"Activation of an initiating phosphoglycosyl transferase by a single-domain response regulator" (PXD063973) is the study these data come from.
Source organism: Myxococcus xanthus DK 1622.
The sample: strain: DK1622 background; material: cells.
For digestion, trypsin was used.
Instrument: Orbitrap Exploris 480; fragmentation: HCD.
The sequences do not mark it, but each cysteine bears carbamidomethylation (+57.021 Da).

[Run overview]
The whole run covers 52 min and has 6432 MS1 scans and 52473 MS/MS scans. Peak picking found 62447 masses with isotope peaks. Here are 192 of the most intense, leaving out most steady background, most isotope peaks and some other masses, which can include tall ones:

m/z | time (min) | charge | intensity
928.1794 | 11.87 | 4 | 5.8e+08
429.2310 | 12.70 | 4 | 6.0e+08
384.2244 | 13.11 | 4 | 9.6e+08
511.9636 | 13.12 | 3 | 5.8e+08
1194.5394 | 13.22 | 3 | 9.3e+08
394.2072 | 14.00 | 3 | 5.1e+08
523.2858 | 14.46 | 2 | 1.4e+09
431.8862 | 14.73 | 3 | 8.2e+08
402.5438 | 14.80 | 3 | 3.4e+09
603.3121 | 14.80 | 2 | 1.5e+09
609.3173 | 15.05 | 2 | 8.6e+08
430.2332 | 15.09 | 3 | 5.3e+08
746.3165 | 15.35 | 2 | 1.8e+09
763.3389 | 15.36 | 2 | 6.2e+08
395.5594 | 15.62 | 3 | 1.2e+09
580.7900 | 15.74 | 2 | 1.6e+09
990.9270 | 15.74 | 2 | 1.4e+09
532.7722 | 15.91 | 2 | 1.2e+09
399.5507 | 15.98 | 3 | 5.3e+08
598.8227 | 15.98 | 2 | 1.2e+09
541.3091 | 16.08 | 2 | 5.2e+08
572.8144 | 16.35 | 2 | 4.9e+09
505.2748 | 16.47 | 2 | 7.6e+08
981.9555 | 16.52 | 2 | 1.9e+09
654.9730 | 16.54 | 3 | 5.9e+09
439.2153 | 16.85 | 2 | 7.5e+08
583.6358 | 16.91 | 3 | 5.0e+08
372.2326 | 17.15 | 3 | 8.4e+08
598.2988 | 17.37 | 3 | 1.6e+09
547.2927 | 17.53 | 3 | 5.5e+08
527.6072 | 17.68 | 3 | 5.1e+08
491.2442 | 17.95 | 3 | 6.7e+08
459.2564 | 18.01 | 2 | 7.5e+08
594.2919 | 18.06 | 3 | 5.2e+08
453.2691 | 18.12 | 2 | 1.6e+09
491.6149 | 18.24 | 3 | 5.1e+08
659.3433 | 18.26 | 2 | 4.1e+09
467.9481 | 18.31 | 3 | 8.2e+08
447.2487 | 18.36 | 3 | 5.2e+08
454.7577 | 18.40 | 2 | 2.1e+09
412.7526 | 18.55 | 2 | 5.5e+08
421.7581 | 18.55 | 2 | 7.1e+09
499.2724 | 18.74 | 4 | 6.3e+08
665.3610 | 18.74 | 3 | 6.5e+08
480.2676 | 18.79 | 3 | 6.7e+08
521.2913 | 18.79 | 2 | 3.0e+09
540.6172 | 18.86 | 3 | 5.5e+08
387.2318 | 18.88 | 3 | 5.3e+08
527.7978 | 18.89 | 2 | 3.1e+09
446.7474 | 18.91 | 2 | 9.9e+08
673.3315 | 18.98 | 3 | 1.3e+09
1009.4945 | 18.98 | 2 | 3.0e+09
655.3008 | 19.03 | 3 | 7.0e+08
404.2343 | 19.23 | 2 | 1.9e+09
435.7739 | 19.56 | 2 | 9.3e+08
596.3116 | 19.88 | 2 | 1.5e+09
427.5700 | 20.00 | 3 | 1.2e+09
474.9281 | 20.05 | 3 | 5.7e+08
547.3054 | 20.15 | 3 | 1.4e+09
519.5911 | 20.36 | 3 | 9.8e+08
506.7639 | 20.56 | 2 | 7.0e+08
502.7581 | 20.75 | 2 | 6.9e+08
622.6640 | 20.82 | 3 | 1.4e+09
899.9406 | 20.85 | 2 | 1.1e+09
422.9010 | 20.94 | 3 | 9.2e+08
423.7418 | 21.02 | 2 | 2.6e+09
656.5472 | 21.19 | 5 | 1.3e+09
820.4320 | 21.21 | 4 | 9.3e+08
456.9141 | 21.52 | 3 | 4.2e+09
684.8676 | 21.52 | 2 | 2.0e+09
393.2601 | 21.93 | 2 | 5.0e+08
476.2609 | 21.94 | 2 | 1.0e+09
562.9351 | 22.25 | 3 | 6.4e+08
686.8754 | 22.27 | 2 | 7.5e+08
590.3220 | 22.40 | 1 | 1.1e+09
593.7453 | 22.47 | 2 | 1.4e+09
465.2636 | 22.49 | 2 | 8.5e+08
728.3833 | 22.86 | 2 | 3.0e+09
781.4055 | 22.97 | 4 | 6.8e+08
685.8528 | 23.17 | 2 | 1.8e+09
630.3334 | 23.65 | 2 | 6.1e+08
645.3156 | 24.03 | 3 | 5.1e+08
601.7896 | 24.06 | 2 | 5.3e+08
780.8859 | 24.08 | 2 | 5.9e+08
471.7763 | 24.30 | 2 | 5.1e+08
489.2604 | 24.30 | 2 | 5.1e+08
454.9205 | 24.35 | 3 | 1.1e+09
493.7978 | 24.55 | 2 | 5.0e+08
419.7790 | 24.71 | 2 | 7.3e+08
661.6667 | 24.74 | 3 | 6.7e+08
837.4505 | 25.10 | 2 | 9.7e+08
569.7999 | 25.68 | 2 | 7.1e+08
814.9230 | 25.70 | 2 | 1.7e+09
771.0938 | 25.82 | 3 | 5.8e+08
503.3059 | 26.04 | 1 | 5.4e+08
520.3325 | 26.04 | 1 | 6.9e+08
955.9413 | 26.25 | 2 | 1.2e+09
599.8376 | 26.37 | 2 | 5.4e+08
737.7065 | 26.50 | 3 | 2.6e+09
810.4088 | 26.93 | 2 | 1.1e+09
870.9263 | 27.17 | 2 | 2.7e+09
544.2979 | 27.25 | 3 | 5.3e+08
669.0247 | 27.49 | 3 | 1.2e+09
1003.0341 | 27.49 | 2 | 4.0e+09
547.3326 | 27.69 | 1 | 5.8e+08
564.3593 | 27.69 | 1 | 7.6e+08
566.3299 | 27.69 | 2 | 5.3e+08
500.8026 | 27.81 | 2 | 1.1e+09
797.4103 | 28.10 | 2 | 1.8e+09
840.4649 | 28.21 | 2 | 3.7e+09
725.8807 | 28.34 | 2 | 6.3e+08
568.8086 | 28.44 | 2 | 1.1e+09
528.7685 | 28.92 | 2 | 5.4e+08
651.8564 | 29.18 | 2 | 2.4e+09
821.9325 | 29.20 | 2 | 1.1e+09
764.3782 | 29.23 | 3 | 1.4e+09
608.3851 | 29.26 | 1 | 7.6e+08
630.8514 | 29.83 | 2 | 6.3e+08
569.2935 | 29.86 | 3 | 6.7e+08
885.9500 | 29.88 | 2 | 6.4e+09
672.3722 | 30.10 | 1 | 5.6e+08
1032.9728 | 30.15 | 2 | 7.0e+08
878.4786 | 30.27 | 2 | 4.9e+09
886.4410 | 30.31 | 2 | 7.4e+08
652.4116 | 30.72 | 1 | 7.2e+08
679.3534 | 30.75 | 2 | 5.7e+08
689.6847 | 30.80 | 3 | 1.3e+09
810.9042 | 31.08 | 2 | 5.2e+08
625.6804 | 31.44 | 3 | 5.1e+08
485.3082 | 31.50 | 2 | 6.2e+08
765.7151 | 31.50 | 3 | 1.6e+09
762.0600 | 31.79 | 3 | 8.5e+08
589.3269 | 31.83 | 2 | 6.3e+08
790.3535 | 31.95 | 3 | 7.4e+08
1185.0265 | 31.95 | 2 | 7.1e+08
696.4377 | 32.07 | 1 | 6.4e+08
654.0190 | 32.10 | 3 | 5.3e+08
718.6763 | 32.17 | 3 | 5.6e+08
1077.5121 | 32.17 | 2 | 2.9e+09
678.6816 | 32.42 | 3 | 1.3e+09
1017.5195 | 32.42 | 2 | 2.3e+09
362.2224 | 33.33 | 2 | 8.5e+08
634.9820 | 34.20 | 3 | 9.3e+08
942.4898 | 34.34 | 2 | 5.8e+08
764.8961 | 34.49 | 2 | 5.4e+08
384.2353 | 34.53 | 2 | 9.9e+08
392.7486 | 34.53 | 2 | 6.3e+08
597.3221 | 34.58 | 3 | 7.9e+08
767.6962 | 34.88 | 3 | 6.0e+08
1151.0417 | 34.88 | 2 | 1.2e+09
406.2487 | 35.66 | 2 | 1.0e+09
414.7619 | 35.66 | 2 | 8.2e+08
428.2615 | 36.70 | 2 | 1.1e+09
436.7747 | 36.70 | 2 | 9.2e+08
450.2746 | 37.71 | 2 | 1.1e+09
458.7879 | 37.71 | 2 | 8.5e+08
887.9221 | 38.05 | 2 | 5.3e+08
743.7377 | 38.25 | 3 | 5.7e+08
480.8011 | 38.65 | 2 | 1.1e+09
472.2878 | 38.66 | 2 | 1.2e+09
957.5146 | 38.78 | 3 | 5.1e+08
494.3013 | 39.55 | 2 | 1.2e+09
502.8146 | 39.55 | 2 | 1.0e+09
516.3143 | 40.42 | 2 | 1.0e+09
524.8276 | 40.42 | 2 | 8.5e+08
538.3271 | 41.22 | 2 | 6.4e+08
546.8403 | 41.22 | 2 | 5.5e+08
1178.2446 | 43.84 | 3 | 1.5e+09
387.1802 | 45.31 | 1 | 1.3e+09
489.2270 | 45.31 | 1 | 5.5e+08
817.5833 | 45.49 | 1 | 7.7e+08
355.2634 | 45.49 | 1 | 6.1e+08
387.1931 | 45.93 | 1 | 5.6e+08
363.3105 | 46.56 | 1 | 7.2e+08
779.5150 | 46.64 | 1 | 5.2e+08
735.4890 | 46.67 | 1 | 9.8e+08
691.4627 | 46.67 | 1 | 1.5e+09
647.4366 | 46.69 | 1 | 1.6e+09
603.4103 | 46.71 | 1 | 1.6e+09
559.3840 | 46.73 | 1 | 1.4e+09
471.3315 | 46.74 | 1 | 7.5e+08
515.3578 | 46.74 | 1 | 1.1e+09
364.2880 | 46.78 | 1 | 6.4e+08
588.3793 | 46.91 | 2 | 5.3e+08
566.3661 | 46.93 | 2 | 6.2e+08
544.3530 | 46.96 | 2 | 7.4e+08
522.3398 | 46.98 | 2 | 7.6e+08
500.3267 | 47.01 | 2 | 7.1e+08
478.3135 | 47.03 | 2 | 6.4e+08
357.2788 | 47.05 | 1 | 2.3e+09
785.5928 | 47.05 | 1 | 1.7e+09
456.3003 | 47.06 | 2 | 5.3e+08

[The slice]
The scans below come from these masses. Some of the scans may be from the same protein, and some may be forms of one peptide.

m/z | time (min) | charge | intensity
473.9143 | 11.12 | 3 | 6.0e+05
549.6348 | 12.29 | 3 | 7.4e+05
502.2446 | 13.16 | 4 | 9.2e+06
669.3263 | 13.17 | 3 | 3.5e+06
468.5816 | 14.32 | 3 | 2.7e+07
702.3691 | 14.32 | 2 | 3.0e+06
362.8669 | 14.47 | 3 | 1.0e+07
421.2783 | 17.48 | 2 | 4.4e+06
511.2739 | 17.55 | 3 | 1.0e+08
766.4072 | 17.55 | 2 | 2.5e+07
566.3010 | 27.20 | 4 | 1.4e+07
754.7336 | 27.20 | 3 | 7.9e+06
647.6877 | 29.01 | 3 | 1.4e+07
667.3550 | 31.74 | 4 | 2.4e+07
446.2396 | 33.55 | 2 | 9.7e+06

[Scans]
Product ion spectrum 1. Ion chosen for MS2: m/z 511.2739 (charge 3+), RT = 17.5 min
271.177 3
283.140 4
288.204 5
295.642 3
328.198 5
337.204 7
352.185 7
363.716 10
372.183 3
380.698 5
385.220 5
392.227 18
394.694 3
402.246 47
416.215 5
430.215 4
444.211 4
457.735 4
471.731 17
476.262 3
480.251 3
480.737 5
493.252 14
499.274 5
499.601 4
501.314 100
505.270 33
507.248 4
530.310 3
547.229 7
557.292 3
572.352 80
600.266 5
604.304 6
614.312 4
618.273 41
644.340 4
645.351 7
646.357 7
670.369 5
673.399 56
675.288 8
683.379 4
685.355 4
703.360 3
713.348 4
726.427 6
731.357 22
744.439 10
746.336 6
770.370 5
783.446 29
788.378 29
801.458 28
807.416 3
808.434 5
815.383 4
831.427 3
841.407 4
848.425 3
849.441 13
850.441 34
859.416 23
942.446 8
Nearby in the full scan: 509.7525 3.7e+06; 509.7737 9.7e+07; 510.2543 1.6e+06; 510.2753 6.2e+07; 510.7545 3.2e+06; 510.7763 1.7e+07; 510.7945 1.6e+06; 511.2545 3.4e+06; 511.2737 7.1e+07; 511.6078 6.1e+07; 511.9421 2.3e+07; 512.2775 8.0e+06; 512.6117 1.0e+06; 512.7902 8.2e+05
ID: SSDKEALGATAVNIR
Match confidence: almost certain, 99%
Could also be: none
From: Large ribosomal subunit protein uL6 (rplF, Q1D760)
What each peak is:
288.204: y2
402.246: y3
501.314: y4
572.352: y5
673.399: y6
337.204: y6^2+
744.439: y7
801.458: y8
618.273: b6
731.357: b7
788.378: b8
394.694: b8^2+
859.416: b9
430.215: b9^2+
480.737: b10^2+
271.177: y2-17
385.220: y3-17
328.198: y6-18^2+
726.427: y7-18
363.716: y7-18^2+
783.446: y8-18
392.227: y8-18^2+
670.369: y13-18^2+
600.266: b6-18
713.348: b7-18
770.370: b8-18
841.407: b9-18
942.446: b10-18
471.731: b10-18^2+
507.248: b11-18^2+
703.360: a7
831.427: a9
505.270: prec-18^3+
444.211: internal DKEA

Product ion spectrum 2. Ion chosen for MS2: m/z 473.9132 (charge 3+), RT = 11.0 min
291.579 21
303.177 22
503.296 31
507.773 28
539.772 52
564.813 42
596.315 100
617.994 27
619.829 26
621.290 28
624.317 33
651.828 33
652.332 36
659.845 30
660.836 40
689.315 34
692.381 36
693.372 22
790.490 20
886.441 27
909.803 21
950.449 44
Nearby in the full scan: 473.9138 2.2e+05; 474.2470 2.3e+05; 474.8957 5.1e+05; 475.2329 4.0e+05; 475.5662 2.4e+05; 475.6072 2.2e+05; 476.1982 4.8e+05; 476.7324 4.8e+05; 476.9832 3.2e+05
ID: VEIKDGQM(ox)TVQR
Match confidence: almost certain, 99%
Could also be: none
From: Large ribosomal subunit protein uL6 (rplF, Q1D760)
What each peak is:
303.177: y2
503.296: y4
950.449: y8
539.772: y9^2+
596.315: y10^2+
660.836: y11^2+
886.441: y8-64
507.773: y9-64^2+
651.828: y11-18^2+
652.332: y11-18^2+ isotope

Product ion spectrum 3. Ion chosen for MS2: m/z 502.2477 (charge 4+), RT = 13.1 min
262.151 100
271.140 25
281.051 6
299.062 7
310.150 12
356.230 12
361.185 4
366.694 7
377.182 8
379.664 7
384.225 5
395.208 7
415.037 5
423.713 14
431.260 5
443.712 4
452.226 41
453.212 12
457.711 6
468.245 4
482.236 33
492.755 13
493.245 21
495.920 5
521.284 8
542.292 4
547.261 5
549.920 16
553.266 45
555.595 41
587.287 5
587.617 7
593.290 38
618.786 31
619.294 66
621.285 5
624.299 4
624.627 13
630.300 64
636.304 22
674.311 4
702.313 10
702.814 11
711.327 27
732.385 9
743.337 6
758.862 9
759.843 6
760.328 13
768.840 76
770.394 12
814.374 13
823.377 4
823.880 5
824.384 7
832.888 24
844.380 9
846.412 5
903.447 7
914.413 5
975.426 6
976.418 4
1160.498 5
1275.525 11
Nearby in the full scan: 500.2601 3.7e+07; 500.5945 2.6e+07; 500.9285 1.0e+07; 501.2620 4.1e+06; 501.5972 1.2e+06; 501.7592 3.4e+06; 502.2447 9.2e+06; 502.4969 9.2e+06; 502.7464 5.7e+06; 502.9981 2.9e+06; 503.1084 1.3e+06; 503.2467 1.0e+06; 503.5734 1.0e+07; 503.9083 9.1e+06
ID: VEIKDGQMTVQREDDSR
Match confidence: almost certain, 99%
Could also be: none
From: Large ribosomal subunit protein uL6 (rplF, Q1D760)
What each peak is:
262.151: y2
377.182: y3
453.212: y7^2+
553.266: y9^2+
618.786: y10^2+
711.327: y12^2+
768.840: y13^2+
832.888: y14^2+
555.595: y14^3+
593.290: y15^3+
636.304: y16^3+
760.328: y6-17
702.814: y12-17^2+
759.843: y13-18^2+
823.880: y14-18^2+
824.384: y14-18^2+ isotope

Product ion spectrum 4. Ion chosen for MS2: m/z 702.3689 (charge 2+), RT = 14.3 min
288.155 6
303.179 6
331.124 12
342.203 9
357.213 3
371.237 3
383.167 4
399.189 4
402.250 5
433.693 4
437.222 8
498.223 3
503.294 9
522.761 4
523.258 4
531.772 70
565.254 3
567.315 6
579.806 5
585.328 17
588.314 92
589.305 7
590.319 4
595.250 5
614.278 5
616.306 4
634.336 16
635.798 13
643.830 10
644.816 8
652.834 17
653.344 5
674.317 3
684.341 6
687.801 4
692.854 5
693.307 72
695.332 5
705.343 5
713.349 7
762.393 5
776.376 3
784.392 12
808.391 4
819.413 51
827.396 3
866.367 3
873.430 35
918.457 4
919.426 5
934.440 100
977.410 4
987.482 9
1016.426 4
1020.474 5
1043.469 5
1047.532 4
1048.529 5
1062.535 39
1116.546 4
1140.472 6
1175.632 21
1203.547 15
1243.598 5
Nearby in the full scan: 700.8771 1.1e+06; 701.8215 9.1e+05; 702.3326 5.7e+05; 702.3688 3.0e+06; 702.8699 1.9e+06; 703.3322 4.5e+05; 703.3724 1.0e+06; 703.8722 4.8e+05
Compared with scan 2, the neutral mass is about 15.99 Da lighter. Shared peaks include scan 2's y2 and y4. Moved by the same mass, divided by the ion's charge: scan 2's y8 to 934.440, y9^2+ to 531.772, y10^2+ to 588.314, y11^2+ to 652.834.
ID: VEIKDGQMTVQR
Match confidence: almost certain, 99%
Could also be: none
From: Large ribosomal subunit protein uL6 (rplF, Q1D760)
What each peak is:
303.179: y2
402.250: y3
503.294: y4
634.336: y5
762.393: y6
819.413: y7
934.440: y8
1062.535: y9
531.772: y9^2+
1175.632: y10
588.314: y10^2+
652.834: y11^2+
342.203: b3
585.328: b5
522.761: y9-18^2+
523.258: y9-17^2+
579.806: y10-17^2+
643.830: y11-18^2+
567.315: b5-18
357.213: internal IKD

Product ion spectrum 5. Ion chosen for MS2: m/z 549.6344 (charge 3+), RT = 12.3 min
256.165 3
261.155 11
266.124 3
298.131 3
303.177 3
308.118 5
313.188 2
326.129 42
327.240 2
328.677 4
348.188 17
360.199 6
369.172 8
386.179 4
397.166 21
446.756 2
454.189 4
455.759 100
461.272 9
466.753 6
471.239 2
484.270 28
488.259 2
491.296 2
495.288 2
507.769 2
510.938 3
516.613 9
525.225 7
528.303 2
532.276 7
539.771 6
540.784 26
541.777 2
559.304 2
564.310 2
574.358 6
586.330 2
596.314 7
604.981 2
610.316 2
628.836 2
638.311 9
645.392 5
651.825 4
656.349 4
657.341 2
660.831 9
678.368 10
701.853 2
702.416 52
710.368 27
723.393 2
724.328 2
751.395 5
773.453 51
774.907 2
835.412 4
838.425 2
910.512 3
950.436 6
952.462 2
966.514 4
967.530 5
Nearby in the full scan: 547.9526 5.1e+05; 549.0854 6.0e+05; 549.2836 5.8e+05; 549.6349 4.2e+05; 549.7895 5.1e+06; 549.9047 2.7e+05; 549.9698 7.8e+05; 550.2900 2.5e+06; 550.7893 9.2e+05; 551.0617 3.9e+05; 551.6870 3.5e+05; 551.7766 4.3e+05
Relative to scan 2, this peptide measures about 227.16 Da heavier. Recurring here: that scan's y2, y8, y9^2+, y10^2+ and y11^2+.
ID: VKVEIKDGQM(ox)TVQR
Match confidence: highly likely, 90%
Could also be: none
From: Large ribosomal subunit protein uL6 (rplF, Q1D760)
What each peak is:
303.177: y2
835.412: y7
950.436: y8
539.771: y9^2+
596.314: y10^2+
660.831: y11^2+
710.368: y12^2+
516.613: y13^3+
327.240: b3
586.330: y5-64
507.769: y9-64^2+
564.310: y10-64^2+
628.836: y11-64^2+
651.825: y11-18^2+
678.368: y12-64^2+
701.853: y12-17^2+
528.303: prec-64^3+
Another precursor seems to contribute: MGHAGAIISGGK, charge 2, m/z 549.79; its peaks: y3 261.155, b3 326.129, y4 348.188, b4 397.166, b5 454.189, y5 461.272, b6 525.225, y6 574.358, b7 638.311, y7 645.392, y8 702.416, b8 751.395, y9 773.453, b9 838.425, y10 910.512, b11 952.462, y11 967.530

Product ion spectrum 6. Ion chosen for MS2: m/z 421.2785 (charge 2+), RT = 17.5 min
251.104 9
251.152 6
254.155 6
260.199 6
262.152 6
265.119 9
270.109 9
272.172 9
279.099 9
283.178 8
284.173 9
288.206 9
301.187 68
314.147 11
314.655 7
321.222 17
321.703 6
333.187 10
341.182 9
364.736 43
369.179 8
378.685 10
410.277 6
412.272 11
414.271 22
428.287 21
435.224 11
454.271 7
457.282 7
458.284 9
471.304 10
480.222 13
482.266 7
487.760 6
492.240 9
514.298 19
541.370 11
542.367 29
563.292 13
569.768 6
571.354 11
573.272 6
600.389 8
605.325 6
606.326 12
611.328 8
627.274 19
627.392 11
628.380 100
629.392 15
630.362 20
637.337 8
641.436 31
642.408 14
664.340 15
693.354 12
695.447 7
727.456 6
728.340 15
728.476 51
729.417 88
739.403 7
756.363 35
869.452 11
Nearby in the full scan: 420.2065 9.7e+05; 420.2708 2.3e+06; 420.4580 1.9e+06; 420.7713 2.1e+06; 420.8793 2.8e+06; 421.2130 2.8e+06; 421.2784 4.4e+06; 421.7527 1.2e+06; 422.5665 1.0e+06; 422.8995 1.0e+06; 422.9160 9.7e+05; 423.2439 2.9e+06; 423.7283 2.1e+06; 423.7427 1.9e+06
ID: LSVKLPGK
Match confidence: almost certain, 99%
Could also be: none
From: Large ribosomal subunit protein uL6 (rplF, Q1D760)
What each peak is:
301.187: y3
414.271: y4
542.367: y5
641.436: y6
321.222: y6^2+
728.476: y7
364.736: y7^2+
428.287: b4
541.370: b5
695.447: b7
283.178: y3-18
410.277: b4-18
412.272: prec-18^2+

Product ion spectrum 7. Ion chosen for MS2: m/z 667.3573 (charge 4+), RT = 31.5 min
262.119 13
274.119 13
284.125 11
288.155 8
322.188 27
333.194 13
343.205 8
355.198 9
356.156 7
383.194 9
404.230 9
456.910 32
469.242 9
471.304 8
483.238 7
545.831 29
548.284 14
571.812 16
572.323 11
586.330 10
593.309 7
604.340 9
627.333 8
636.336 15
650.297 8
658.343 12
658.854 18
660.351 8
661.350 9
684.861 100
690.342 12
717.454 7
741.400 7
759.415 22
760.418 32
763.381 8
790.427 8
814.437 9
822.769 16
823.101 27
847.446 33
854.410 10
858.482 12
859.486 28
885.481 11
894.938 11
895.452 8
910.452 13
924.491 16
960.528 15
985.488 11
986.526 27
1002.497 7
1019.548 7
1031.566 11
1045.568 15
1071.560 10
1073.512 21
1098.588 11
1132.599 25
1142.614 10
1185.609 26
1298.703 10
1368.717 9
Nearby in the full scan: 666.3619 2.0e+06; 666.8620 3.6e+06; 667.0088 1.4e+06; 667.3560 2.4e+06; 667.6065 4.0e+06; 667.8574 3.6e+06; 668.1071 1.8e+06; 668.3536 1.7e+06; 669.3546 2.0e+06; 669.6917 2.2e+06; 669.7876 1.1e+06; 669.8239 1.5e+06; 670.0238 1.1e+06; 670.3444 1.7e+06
ID: SLGFSHPVVFNLPEGVTAEVDKAPR
Match confidence: almost certain, 99%
Could also be: none
From: Large ribosomal subunit protein uL6 (rplF, Q1D760)
What each peak is:
343.205: y3
471.304: y4
586.330: y5
814.437: y7
885.481: y8
986.526: y9
1142.614: y11
571.812: y11^2+
636.336: y12^2+
1368.717: y13
684.861: y13^2+
456.910: y13^3+
741.400: y14^2+
1019.548: y19^2+
822.769: y23^3+
924.491: b9
1071.560: b10
1185.609: b11
593.309: b11^2+
1298.703: b12
627.333: y12-18^2+
284.125: internal PEG
383.194: internal PEGV
823.101: y23^3+ isotope

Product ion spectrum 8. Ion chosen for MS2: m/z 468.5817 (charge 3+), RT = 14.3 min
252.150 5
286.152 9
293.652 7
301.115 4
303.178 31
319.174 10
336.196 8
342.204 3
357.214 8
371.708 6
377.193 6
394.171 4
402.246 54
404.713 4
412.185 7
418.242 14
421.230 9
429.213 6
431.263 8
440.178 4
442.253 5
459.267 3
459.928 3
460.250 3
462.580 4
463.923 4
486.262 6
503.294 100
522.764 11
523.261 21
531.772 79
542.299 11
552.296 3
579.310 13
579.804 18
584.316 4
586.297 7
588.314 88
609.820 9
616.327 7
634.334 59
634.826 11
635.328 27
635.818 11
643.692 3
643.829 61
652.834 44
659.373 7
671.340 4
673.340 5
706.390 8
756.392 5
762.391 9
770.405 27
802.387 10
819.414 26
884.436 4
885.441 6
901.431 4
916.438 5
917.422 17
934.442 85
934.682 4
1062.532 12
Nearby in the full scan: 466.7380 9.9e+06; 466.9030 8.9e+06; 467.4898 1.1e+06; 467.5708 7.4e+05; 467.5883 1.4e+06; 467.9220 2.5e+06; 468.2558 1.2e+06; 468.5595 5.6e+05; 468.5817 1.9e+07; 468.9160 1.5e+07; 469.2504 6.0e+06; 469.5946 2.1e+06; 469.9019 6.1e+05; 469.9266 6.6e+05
The same neutral mass as scan 4, at another charge and at about the same time. Recurring here: that scan's y5, y6, y7, y8, y9, y9^2+, y10^2+ and y11^2+.
ID: VEIKDGQMTVQR
Match confidence: almost certain, 99%
Could also be: none
From: Large ribosomal subunit protein uL6 (rplF, Q1D760)
What each peak is:
303.178: y2
402.246: y3
503.294: y4
252.150: y4^2+
634.334: y5
762.391: y6
819.414: y7
934.442: y8
1062.532: y9
531.772: y9^2+
588.314: y10^2+
652.834: y11^2+
342.204: b3
770.405: b7
286.152: y2-17
486.262: y4-17
616.327: y5-18
802.387: y7-17
916.438: y8-18
917.422: y8-17
522.764: y9-18^2+
523.261: y9-17^2+
579.310: y10-18^2+
579.804: y10-17^2+
643.829: y11-18^2+
377.193: b7-17^2+
462.580: prec-18^3+
301.115: internal DGQ
357.214: internal IKD
429.213: internal KDGQ

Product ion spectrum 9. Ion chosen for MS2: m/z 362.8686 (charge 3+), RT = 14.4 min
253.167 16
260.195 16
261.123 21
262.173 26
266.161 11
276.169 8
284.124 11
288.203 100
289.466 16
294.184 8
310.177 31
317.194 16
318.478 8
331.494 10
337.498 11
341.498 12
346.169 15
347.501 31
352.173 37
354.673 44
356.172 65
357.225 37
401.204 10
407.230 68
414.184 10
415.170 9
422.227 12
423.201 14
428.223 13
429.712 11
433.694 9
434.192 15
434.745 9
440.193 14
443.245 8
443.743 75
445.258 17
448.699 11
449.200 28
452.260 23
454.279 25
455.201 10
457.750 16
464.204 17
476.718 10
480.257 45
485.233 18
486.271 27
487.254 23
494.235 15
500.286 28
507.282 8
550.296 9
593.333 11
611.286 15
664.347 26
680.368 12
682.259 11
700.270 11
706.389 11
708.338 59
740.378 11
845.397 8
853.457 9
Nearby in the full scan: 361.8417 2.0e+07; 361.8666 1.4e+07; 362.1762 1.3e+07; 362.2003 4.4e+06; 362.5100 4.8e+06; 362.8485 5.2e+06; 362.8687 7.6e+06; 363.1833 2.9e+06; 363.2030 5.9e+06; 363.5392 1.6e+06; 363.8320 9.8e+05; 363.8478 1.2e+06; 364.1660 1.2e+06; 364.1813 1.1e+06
ID: SLRPPEPYK
Match confidence: almost certain, 99%
Could also be: none
From: Large ribosomal subunit protein uL6 (rplF, Q1D760)
What each peak is:
310.177: y2
407.230: y3
443.743: y7^2+
500.286: y8^2+
357.225: b3
454.279: b4
276.169: b5^2+
680.368: b6
480.257: internal RPPE

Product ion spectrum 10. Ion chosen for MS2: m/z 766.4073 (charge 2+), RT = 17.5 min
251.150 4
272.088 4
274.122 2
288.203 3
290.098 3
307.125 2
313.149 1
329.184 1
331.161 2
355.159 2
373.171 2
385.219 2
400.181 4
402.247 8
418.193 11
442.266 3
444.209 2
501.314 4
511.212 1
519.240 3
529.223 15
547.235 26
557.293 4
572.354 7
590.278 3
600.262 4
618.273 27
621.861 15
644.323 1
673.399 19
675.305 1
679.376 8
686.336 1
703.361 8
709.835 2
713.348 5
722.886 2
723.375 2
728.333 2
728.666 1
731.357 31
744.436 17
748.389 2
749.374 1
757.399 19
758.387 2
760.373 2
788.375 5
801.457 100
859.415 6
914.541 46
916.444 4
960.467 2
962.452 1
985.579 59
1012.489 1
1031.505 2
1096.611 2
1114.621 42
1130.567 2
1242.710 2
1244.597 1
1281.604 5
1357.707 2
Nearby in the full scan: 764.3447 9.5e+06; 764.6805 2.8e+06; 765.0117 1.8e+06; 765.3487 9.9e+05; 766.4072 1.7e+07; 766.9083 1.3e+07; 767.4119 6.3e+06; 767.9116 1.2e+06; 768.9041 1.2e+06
The same neutral mass as scan 1, in a different charge state and at about the same time. Recurring here: scan 1's b9, y2, y3, y4, y5, y6, y7 and y8.
ID: SSDKEALGATAVNIR
Match confidence: almost certain, 99%
Could also be: none
From: Large ribosomal subunit protein uL6 (rplF, Q1D760)
What each peak is:
288.203: y2
402.247: y3
501.314: y4
572.354: y5
673.399: y6
744.436: y7
801.457: y8
914.541: y9
985.579: y10
1114.621: y11
1242.710: y12
621.861: y12^2+
679.376: y13^2+
722.886: y14^2+
290.098: b3
418.193: b4
547.235: b5
618.273: b6
731.357: b7
788.375: b8
859.415: b9
960.467: b10
1031.505: b11
1130.567: b12
1357.707: b14
385.219: y3-17
1096.611: y11-18
272.088: b3-18
400.181: b4-18
529.223: b5-18
600.262: b6-18
713.348: b7-18
519.240: a5
590.278: a6
703.361: a7
757.399: prec-18^2+
313.149: internal SDK-18
329.184: internal KEA
331.161: internal SDK
355.159: internal DKE-18
373.171: internal DKE
442.266: internal KEAL
444.209: internal DKEA

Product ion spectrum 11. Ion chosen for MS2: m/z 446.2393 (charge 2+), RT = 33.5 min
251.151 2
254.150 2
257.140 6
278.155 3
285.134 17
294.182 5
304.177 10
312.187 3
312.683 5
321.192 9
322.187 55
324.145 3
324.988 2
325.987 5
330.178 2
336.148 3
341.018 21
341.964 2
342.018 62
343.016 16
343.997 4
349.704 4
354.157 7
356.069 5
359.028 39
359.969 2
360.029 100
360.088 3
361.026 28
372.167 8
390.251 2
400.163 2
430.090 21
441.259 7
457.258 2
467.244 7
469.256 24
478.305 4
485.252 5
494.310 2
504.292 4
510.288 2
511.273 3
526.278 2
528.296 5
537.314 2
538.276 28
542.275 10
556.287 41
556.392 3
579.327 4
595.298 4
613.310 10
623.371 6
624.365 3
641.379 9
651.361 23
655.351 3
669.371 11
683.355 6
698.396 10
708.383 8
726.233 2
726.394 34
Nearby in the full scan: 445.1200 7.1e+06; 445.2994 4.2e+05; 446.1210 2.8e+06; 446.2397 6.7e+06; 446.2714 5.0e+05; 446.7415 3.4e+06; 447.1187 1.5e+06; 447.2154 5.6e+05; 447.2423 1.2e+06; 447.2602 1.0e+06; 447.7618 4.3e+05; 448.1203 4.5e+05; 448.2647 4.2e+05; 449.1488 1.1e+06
ID: AIHFSLGF
Match confidence: highly likely, 95%
Could also be: none
From: Large ribosomal subunit protein uL6 (rplF, Q1D760)
What each peak is:
322.187: b3
469.256: b4
556.287: b5
669.371: b6
726.394: b7
304.177: b3-18
538.276: b5-18
651.361: b6-18
708.383: b7-18
441.259: a4
528.296: a5
641.379: a6
698.396: a7
354.157: internal HFS-18
372.167: internal HFS
485.252: internal IHFS

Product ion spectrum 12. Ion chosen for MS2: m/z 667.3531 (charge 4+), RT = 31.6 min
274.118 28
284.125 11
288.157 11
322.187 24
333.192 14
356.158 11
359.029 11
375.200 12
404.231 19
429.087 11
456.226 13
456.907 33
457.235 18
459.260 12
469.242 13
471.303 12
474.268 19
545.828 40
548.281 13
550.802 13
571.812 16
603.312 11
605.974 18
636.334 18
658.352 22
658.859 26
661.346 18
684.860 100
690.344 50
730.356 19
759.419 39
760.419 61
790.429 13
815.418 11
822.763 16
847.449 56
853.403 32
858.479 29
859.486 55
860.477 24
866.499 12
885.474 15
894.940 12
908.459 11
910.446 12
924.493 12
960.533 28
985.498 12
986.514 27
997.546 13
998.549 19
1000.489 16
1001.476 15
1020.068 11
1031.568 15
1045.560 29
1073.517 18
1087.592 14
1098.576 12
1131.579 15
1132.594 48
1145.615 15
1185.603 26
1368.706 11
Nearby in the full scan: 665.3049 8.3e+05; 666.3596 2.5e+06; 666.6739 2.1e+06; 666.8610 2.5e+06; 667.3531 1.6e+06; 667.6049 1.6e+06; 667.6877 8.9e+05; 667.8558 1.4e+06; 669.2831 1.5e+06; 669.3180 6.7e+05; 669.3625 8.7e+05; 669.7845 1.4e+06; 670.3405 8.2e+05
Same precursor as scan 7 and at about the same time. Shared peaks include that scan's y8, y9, y11^2+, y12^2+, y13, y13^2+, y13^3+ and y23^3+.
ID: SLGFSHPVVFNLPEGVTAEVDKAPR
Match confidence: highly likely, 90%
Could also be: none
From: Large ribosomal subunit protein uL6 (rplF, Q1D760)
What each peak is:
471.303: y4
885.474: y8
986.514: y9
571.812: y11^2+
636.334: y12^2+
1368.706: y13
684.860: y13^2+
456.907: y13^3+
1131.579: y21^2+
822.763: y23^3+
924.493: b9
1185.603: b11
284.125: internal PEG
375.200: internal FNL
474.268: internal VFNL

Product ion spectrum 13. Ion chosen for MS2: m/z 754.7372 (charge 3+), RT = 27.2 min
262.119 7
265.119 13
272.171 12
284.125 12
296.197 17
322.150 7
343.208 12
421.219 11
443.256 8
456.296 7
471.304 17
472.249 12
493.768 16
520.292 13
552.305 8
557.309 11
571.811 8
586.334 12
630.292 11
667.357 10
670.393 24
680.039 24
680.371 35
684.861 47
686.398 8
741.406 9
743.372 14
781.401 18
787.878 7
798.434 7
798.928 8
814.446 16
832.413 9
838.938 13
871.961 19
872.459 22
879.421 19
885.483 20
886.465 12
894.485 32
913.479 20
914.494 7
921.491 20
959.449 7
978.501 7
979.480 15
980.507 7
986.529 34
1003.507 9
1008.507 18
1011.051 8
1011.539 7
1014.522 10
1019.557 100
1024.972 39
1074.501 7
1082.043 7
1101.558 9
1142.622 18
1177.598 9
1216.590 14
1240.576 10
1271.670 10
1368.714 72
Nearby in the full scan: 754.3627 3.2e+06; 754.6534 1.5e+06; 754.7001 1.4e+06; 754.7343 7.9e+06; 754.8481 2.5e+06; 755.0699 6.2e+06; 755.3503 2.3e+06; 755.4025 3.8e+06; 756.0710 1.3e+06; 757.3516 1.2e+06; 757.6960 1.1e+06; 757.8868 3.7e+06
Relative to scan 12, this peptide measures about 404.19 Da lighter. Shared peaks include scan 12's y4, y8, y9, y11^2+, y13 and y13^2+. Moved by the same mass: that scan's b9 to 520.292 (b5 here), b11 to 781.401 (b7 here).
ID: SHPVVFNLPEGVTAEVDKAPR
Match confidence: almost certain, 99%
Could also be: none
From: Large ribosomal subunit protein uL6 (rplF, Q1D760)
What each peak is:
272.171: y2
343.208: y3
471.304: y4
586.334: y5
814.446: y7
885.483: y8
986.529: y9
493.768: y9^2+
1142.622: y11
571.811: y11^2+
1271.670: y12
1368.714: y13
684.861: y13^2+
741.406: y14^2+
798.434: y15^2+
871.961: y16^2+
921.491: y17^2+
1019.557: y19^2+
680.039: y19^3+
322.150: b3
421.219: b4
520.292: b5
667.357: b6
781.401: b7
894.485: b8
1177.598: b11
838.938: b16^2+
1011.051: y19-17^2+
262.119: internal FN
284.125: internal PEG
296.197: internal PVV
557.309: internal PVVFN
670.393: internal PVVFNL
680.371: y19^3+ isotope
872.459: y16^2+ isotope

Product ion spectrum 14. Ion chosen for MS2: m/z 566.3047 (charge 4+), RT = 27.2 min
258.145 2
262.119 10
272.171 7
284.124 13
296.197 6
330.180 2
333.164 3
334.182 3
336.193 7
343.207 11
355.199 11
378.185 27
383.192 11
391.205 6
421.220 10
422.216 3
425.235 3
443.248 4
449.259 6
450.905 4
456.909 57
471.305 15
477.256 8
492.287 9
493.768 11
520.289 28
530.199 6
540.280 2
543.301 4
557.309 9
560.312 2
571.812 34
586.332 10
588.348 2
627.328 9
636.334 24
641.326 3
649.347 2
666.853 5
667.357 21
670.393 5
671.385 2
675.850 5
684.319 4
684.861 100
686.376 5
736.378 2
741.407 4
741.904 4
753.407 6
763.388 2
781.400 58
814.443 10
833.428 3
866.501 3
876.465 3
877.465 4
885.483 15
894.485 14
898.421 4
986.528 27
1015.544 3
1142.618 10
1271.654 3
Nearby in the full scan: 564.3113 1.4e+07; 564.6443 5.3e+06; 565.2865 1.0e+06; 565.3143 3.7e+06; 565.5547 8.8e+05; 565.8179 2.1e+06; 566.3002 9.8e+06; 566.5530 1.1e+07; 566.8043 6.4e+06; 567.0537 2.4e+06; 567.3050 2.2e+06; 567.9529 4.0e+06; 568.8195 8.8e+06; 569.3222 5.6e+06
The same neutral mass as scan 13, in a different charge state and at about the same time. The peaks in common include that scan's y8, y9, y9^2+, y11, y11^2+, y12, y13^2+ and y14^2+.
ID: SHPVVFNLPEGVTAEVDKAPR
Match confidence: almost certain, 99%
Could also be: none
From: Large ribosomal subunit protein uL6 (rplF, Q1D760)
What each peak is:
272.171: y2
343.207: y3
471.305: y4
586.332: y5
814.443: y7
885.483: y8
443.248: y8^2+
986.528: y9
493.768: y9^2+
543.301: y10^2+
1142.618: y11
571.812: y11^2+
1271.654: y12
636.334: y12^2+
684.861: y13^2+
456.909: y13^3+
741.407: y14^2+
421.220: b4
520.289: b5
667.357: b6
334.182: b6^2+
781.400: b7
391.205: b7^2+
894.485: b8
627.328: y12-18^2+
675.850: y13-18^2+
649.347: b6-18
763.388: b7-18
877.465: b8-17
753.407: a7
258.145: internal GVT
262.119: internal FN
284.124: internal PEG
296.197: internal PVV
383.192: internal PEGV
557.309: internal PVVFN
670.393: internal PVVFNL
741.904: y14^2+ isotope

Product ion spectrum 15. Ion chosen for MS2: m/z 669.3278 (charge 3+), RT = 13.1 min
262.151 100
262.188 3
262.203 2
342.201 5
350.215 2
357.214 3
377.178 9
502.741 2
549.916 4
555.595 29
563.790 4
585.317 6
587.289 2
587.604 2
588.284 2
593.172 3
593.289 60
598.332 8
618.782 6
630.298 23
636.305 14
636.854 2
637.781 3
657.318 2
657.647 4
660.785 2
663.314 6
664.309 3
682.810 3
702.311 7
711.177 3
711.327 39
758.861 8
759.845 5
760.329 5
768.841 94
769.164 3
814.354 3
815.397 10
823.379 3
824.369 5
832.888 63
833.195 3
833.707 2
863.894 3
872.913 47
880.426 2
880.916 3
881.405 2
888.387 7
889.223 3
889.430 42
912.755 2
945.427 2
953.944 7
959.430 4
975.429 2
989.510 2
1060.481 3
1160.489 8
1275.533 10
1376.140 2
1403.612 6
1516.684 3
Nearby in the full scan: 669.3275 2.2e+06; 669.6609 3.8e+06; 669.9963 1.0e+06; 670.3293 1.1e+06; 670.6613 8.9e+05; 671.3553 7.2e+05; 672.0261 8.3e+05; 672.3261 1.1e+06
The same neutral mass as scan 3, at another charge and at about the same time. The peaks in common include that scan's y3, y10^2+, y12^2+, y13^2+, y14^2+, y14^3+, y15^3+ and y16^3+.
ID: VEIKDGQMTVQREDDSR
Match confidence: almost certain, 99%
Could also be: none
From: Large ribosomal subunit protein uL6 (rplF, Q1D760)
What each peak is:
262.151: y2
377.178: y3
502.741: y8^2+
618.782: y10^2+
682.810: y11^2+
711.327: y12^2+
768.841: y13^2+
832.888: y14^2+
555.595: y14^3+
889.430: y15^2+
593.289: y15^3+
953.944: y16^2+
636.305: y16^3+
342.201: b3
585.317: b5
815.397: b14^2+
872.913: b15^2+
760.329: y6-17
888.387: y7-17
702.311: y12-18^2+
824.369: y14-17^2+
880.426: y15-18^2+
880.916: y15-17^2+
945.427: y16-17^2+
863.894: b15-18^2+
663.314: prec-18^3+
357.214: internal IKD

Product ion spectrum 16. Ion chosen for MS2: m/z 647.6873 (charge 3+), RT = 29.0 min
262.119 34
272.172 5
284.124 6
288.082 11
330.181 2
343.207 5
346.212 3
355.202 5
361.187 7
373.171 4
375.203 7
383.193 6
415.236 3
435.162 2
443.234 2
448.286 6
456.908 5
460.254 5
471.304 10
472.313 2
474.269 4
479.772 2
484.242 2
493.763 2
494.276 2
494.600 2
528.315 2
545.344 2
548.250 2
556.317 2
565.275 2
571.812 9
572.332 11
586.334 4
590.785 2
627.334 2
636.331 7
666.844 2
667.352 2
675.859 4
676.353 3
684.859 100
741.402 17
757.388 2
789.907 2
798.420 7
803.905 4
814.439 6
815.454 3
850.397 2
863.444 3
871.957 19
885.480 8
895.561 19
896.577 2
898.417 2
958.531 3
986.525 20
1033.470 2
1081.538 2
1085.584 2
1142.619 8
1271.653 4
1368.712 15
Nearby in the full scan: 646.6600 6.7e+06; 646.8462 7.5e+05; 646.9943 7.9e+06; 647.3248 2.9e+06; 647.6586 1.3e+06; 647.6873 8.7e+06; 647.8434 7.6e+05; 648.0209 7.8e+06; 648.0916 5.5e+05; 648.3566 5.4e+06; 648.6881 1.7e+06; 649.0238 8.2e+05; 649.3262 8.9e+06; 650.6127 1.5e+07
Compared with scan 14, the neutral mass is about 321.15 Da lighter. Recurring here: that scan's y9, y9^2+, y11, y11^2+, y12, y12^2+, y13^2+ and y14^2+. Shifted by that mass: that scan's b6 to 346.212 (b3 here), b7 to 460.254 (b4 here).
ID: VVFNLPEGVTAEVDKAPR
Match confidence: almost certain, 99%
Could also be: none
From: Large ribosomal subunit protein uL6 (rplF, Q1D760)
What each peak is:
272.172: y2
343.207: y3
471.304: y4
586.334: y5
814.439: y7
885.480: y8
986.525: y9
493.763: y9^2+
1085.584: y10
1142.619: y11
571.812: y11^2+
1271.653: y12
636.331: y12^2+
1368.712: y13
684.859: y13^2+
741.402: y14^2+
798.420: y15^2+
871.957: y16^2+
346.212: b3
460.254: b4
627.334: y12-18^2+
675.859: y13-18^2+
676.353: y13-17^2+
789.907: y15-17^2+
863.444: y16-17^2+
443.234: b4-17
556.317: b5-17
262.119: internal FN
284.124: internal PEG
361.187: internal VFN
375.203: internal FNL
383.193: internal PEGV
474.269: internal VFNL
484.242: internal PEGVT

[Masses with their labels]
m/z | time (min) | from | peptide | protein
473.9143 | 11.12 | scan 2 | VEIKDGQM(ox)TVQR | rplF
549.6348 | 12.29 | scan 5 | VKVEIKDGQM(ox)TVQR | rplF
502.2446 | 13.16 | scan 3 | VEIKDGQMTVQREDDSR | rplF
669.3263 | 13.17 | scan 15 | VEIKDGQMTVQREDDSR | rplF
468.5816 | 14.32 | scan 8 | VEIKDGQMTVQR | rplF
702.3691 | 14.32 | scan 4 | VEIKDGQMTVQR | rplF
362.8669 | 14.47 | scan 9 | SLRPPEPYK | rplF
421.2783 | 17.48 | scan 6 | LSVKLPGK | rplF
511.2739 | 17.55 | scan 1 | SSDKEALGATAVNIR | rplF
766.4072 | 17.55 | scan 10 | SSDKEALGATAVNIR | rplF
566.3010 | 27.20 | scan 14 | SHPVVFNLPEGVTAEVDKAPR | rplF
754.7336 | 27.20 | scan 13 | SHPVVFNLPEGVTAEVDKAPR | rplF
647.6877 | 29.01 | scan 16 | VVFNLPEGVTAEVDKAPR | rplF
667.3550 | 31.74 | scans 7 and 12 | SLGFSHPVVFNLPEGVTAEVDKAPR | rplF
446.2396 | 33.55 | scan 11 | AIHFSLGF | rplF

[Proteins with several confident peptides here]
- Scans 1, 2, 3, 4, 5, 6, 7, 8, 9, 10, 11, 12, 13, 14, 15 and 16: 10 peptides of Large ribosomal subunit protein uL6 (rplF, Q1D760). These scans cover residues 33-59, 102-130 and 144-167 of its 188 residues.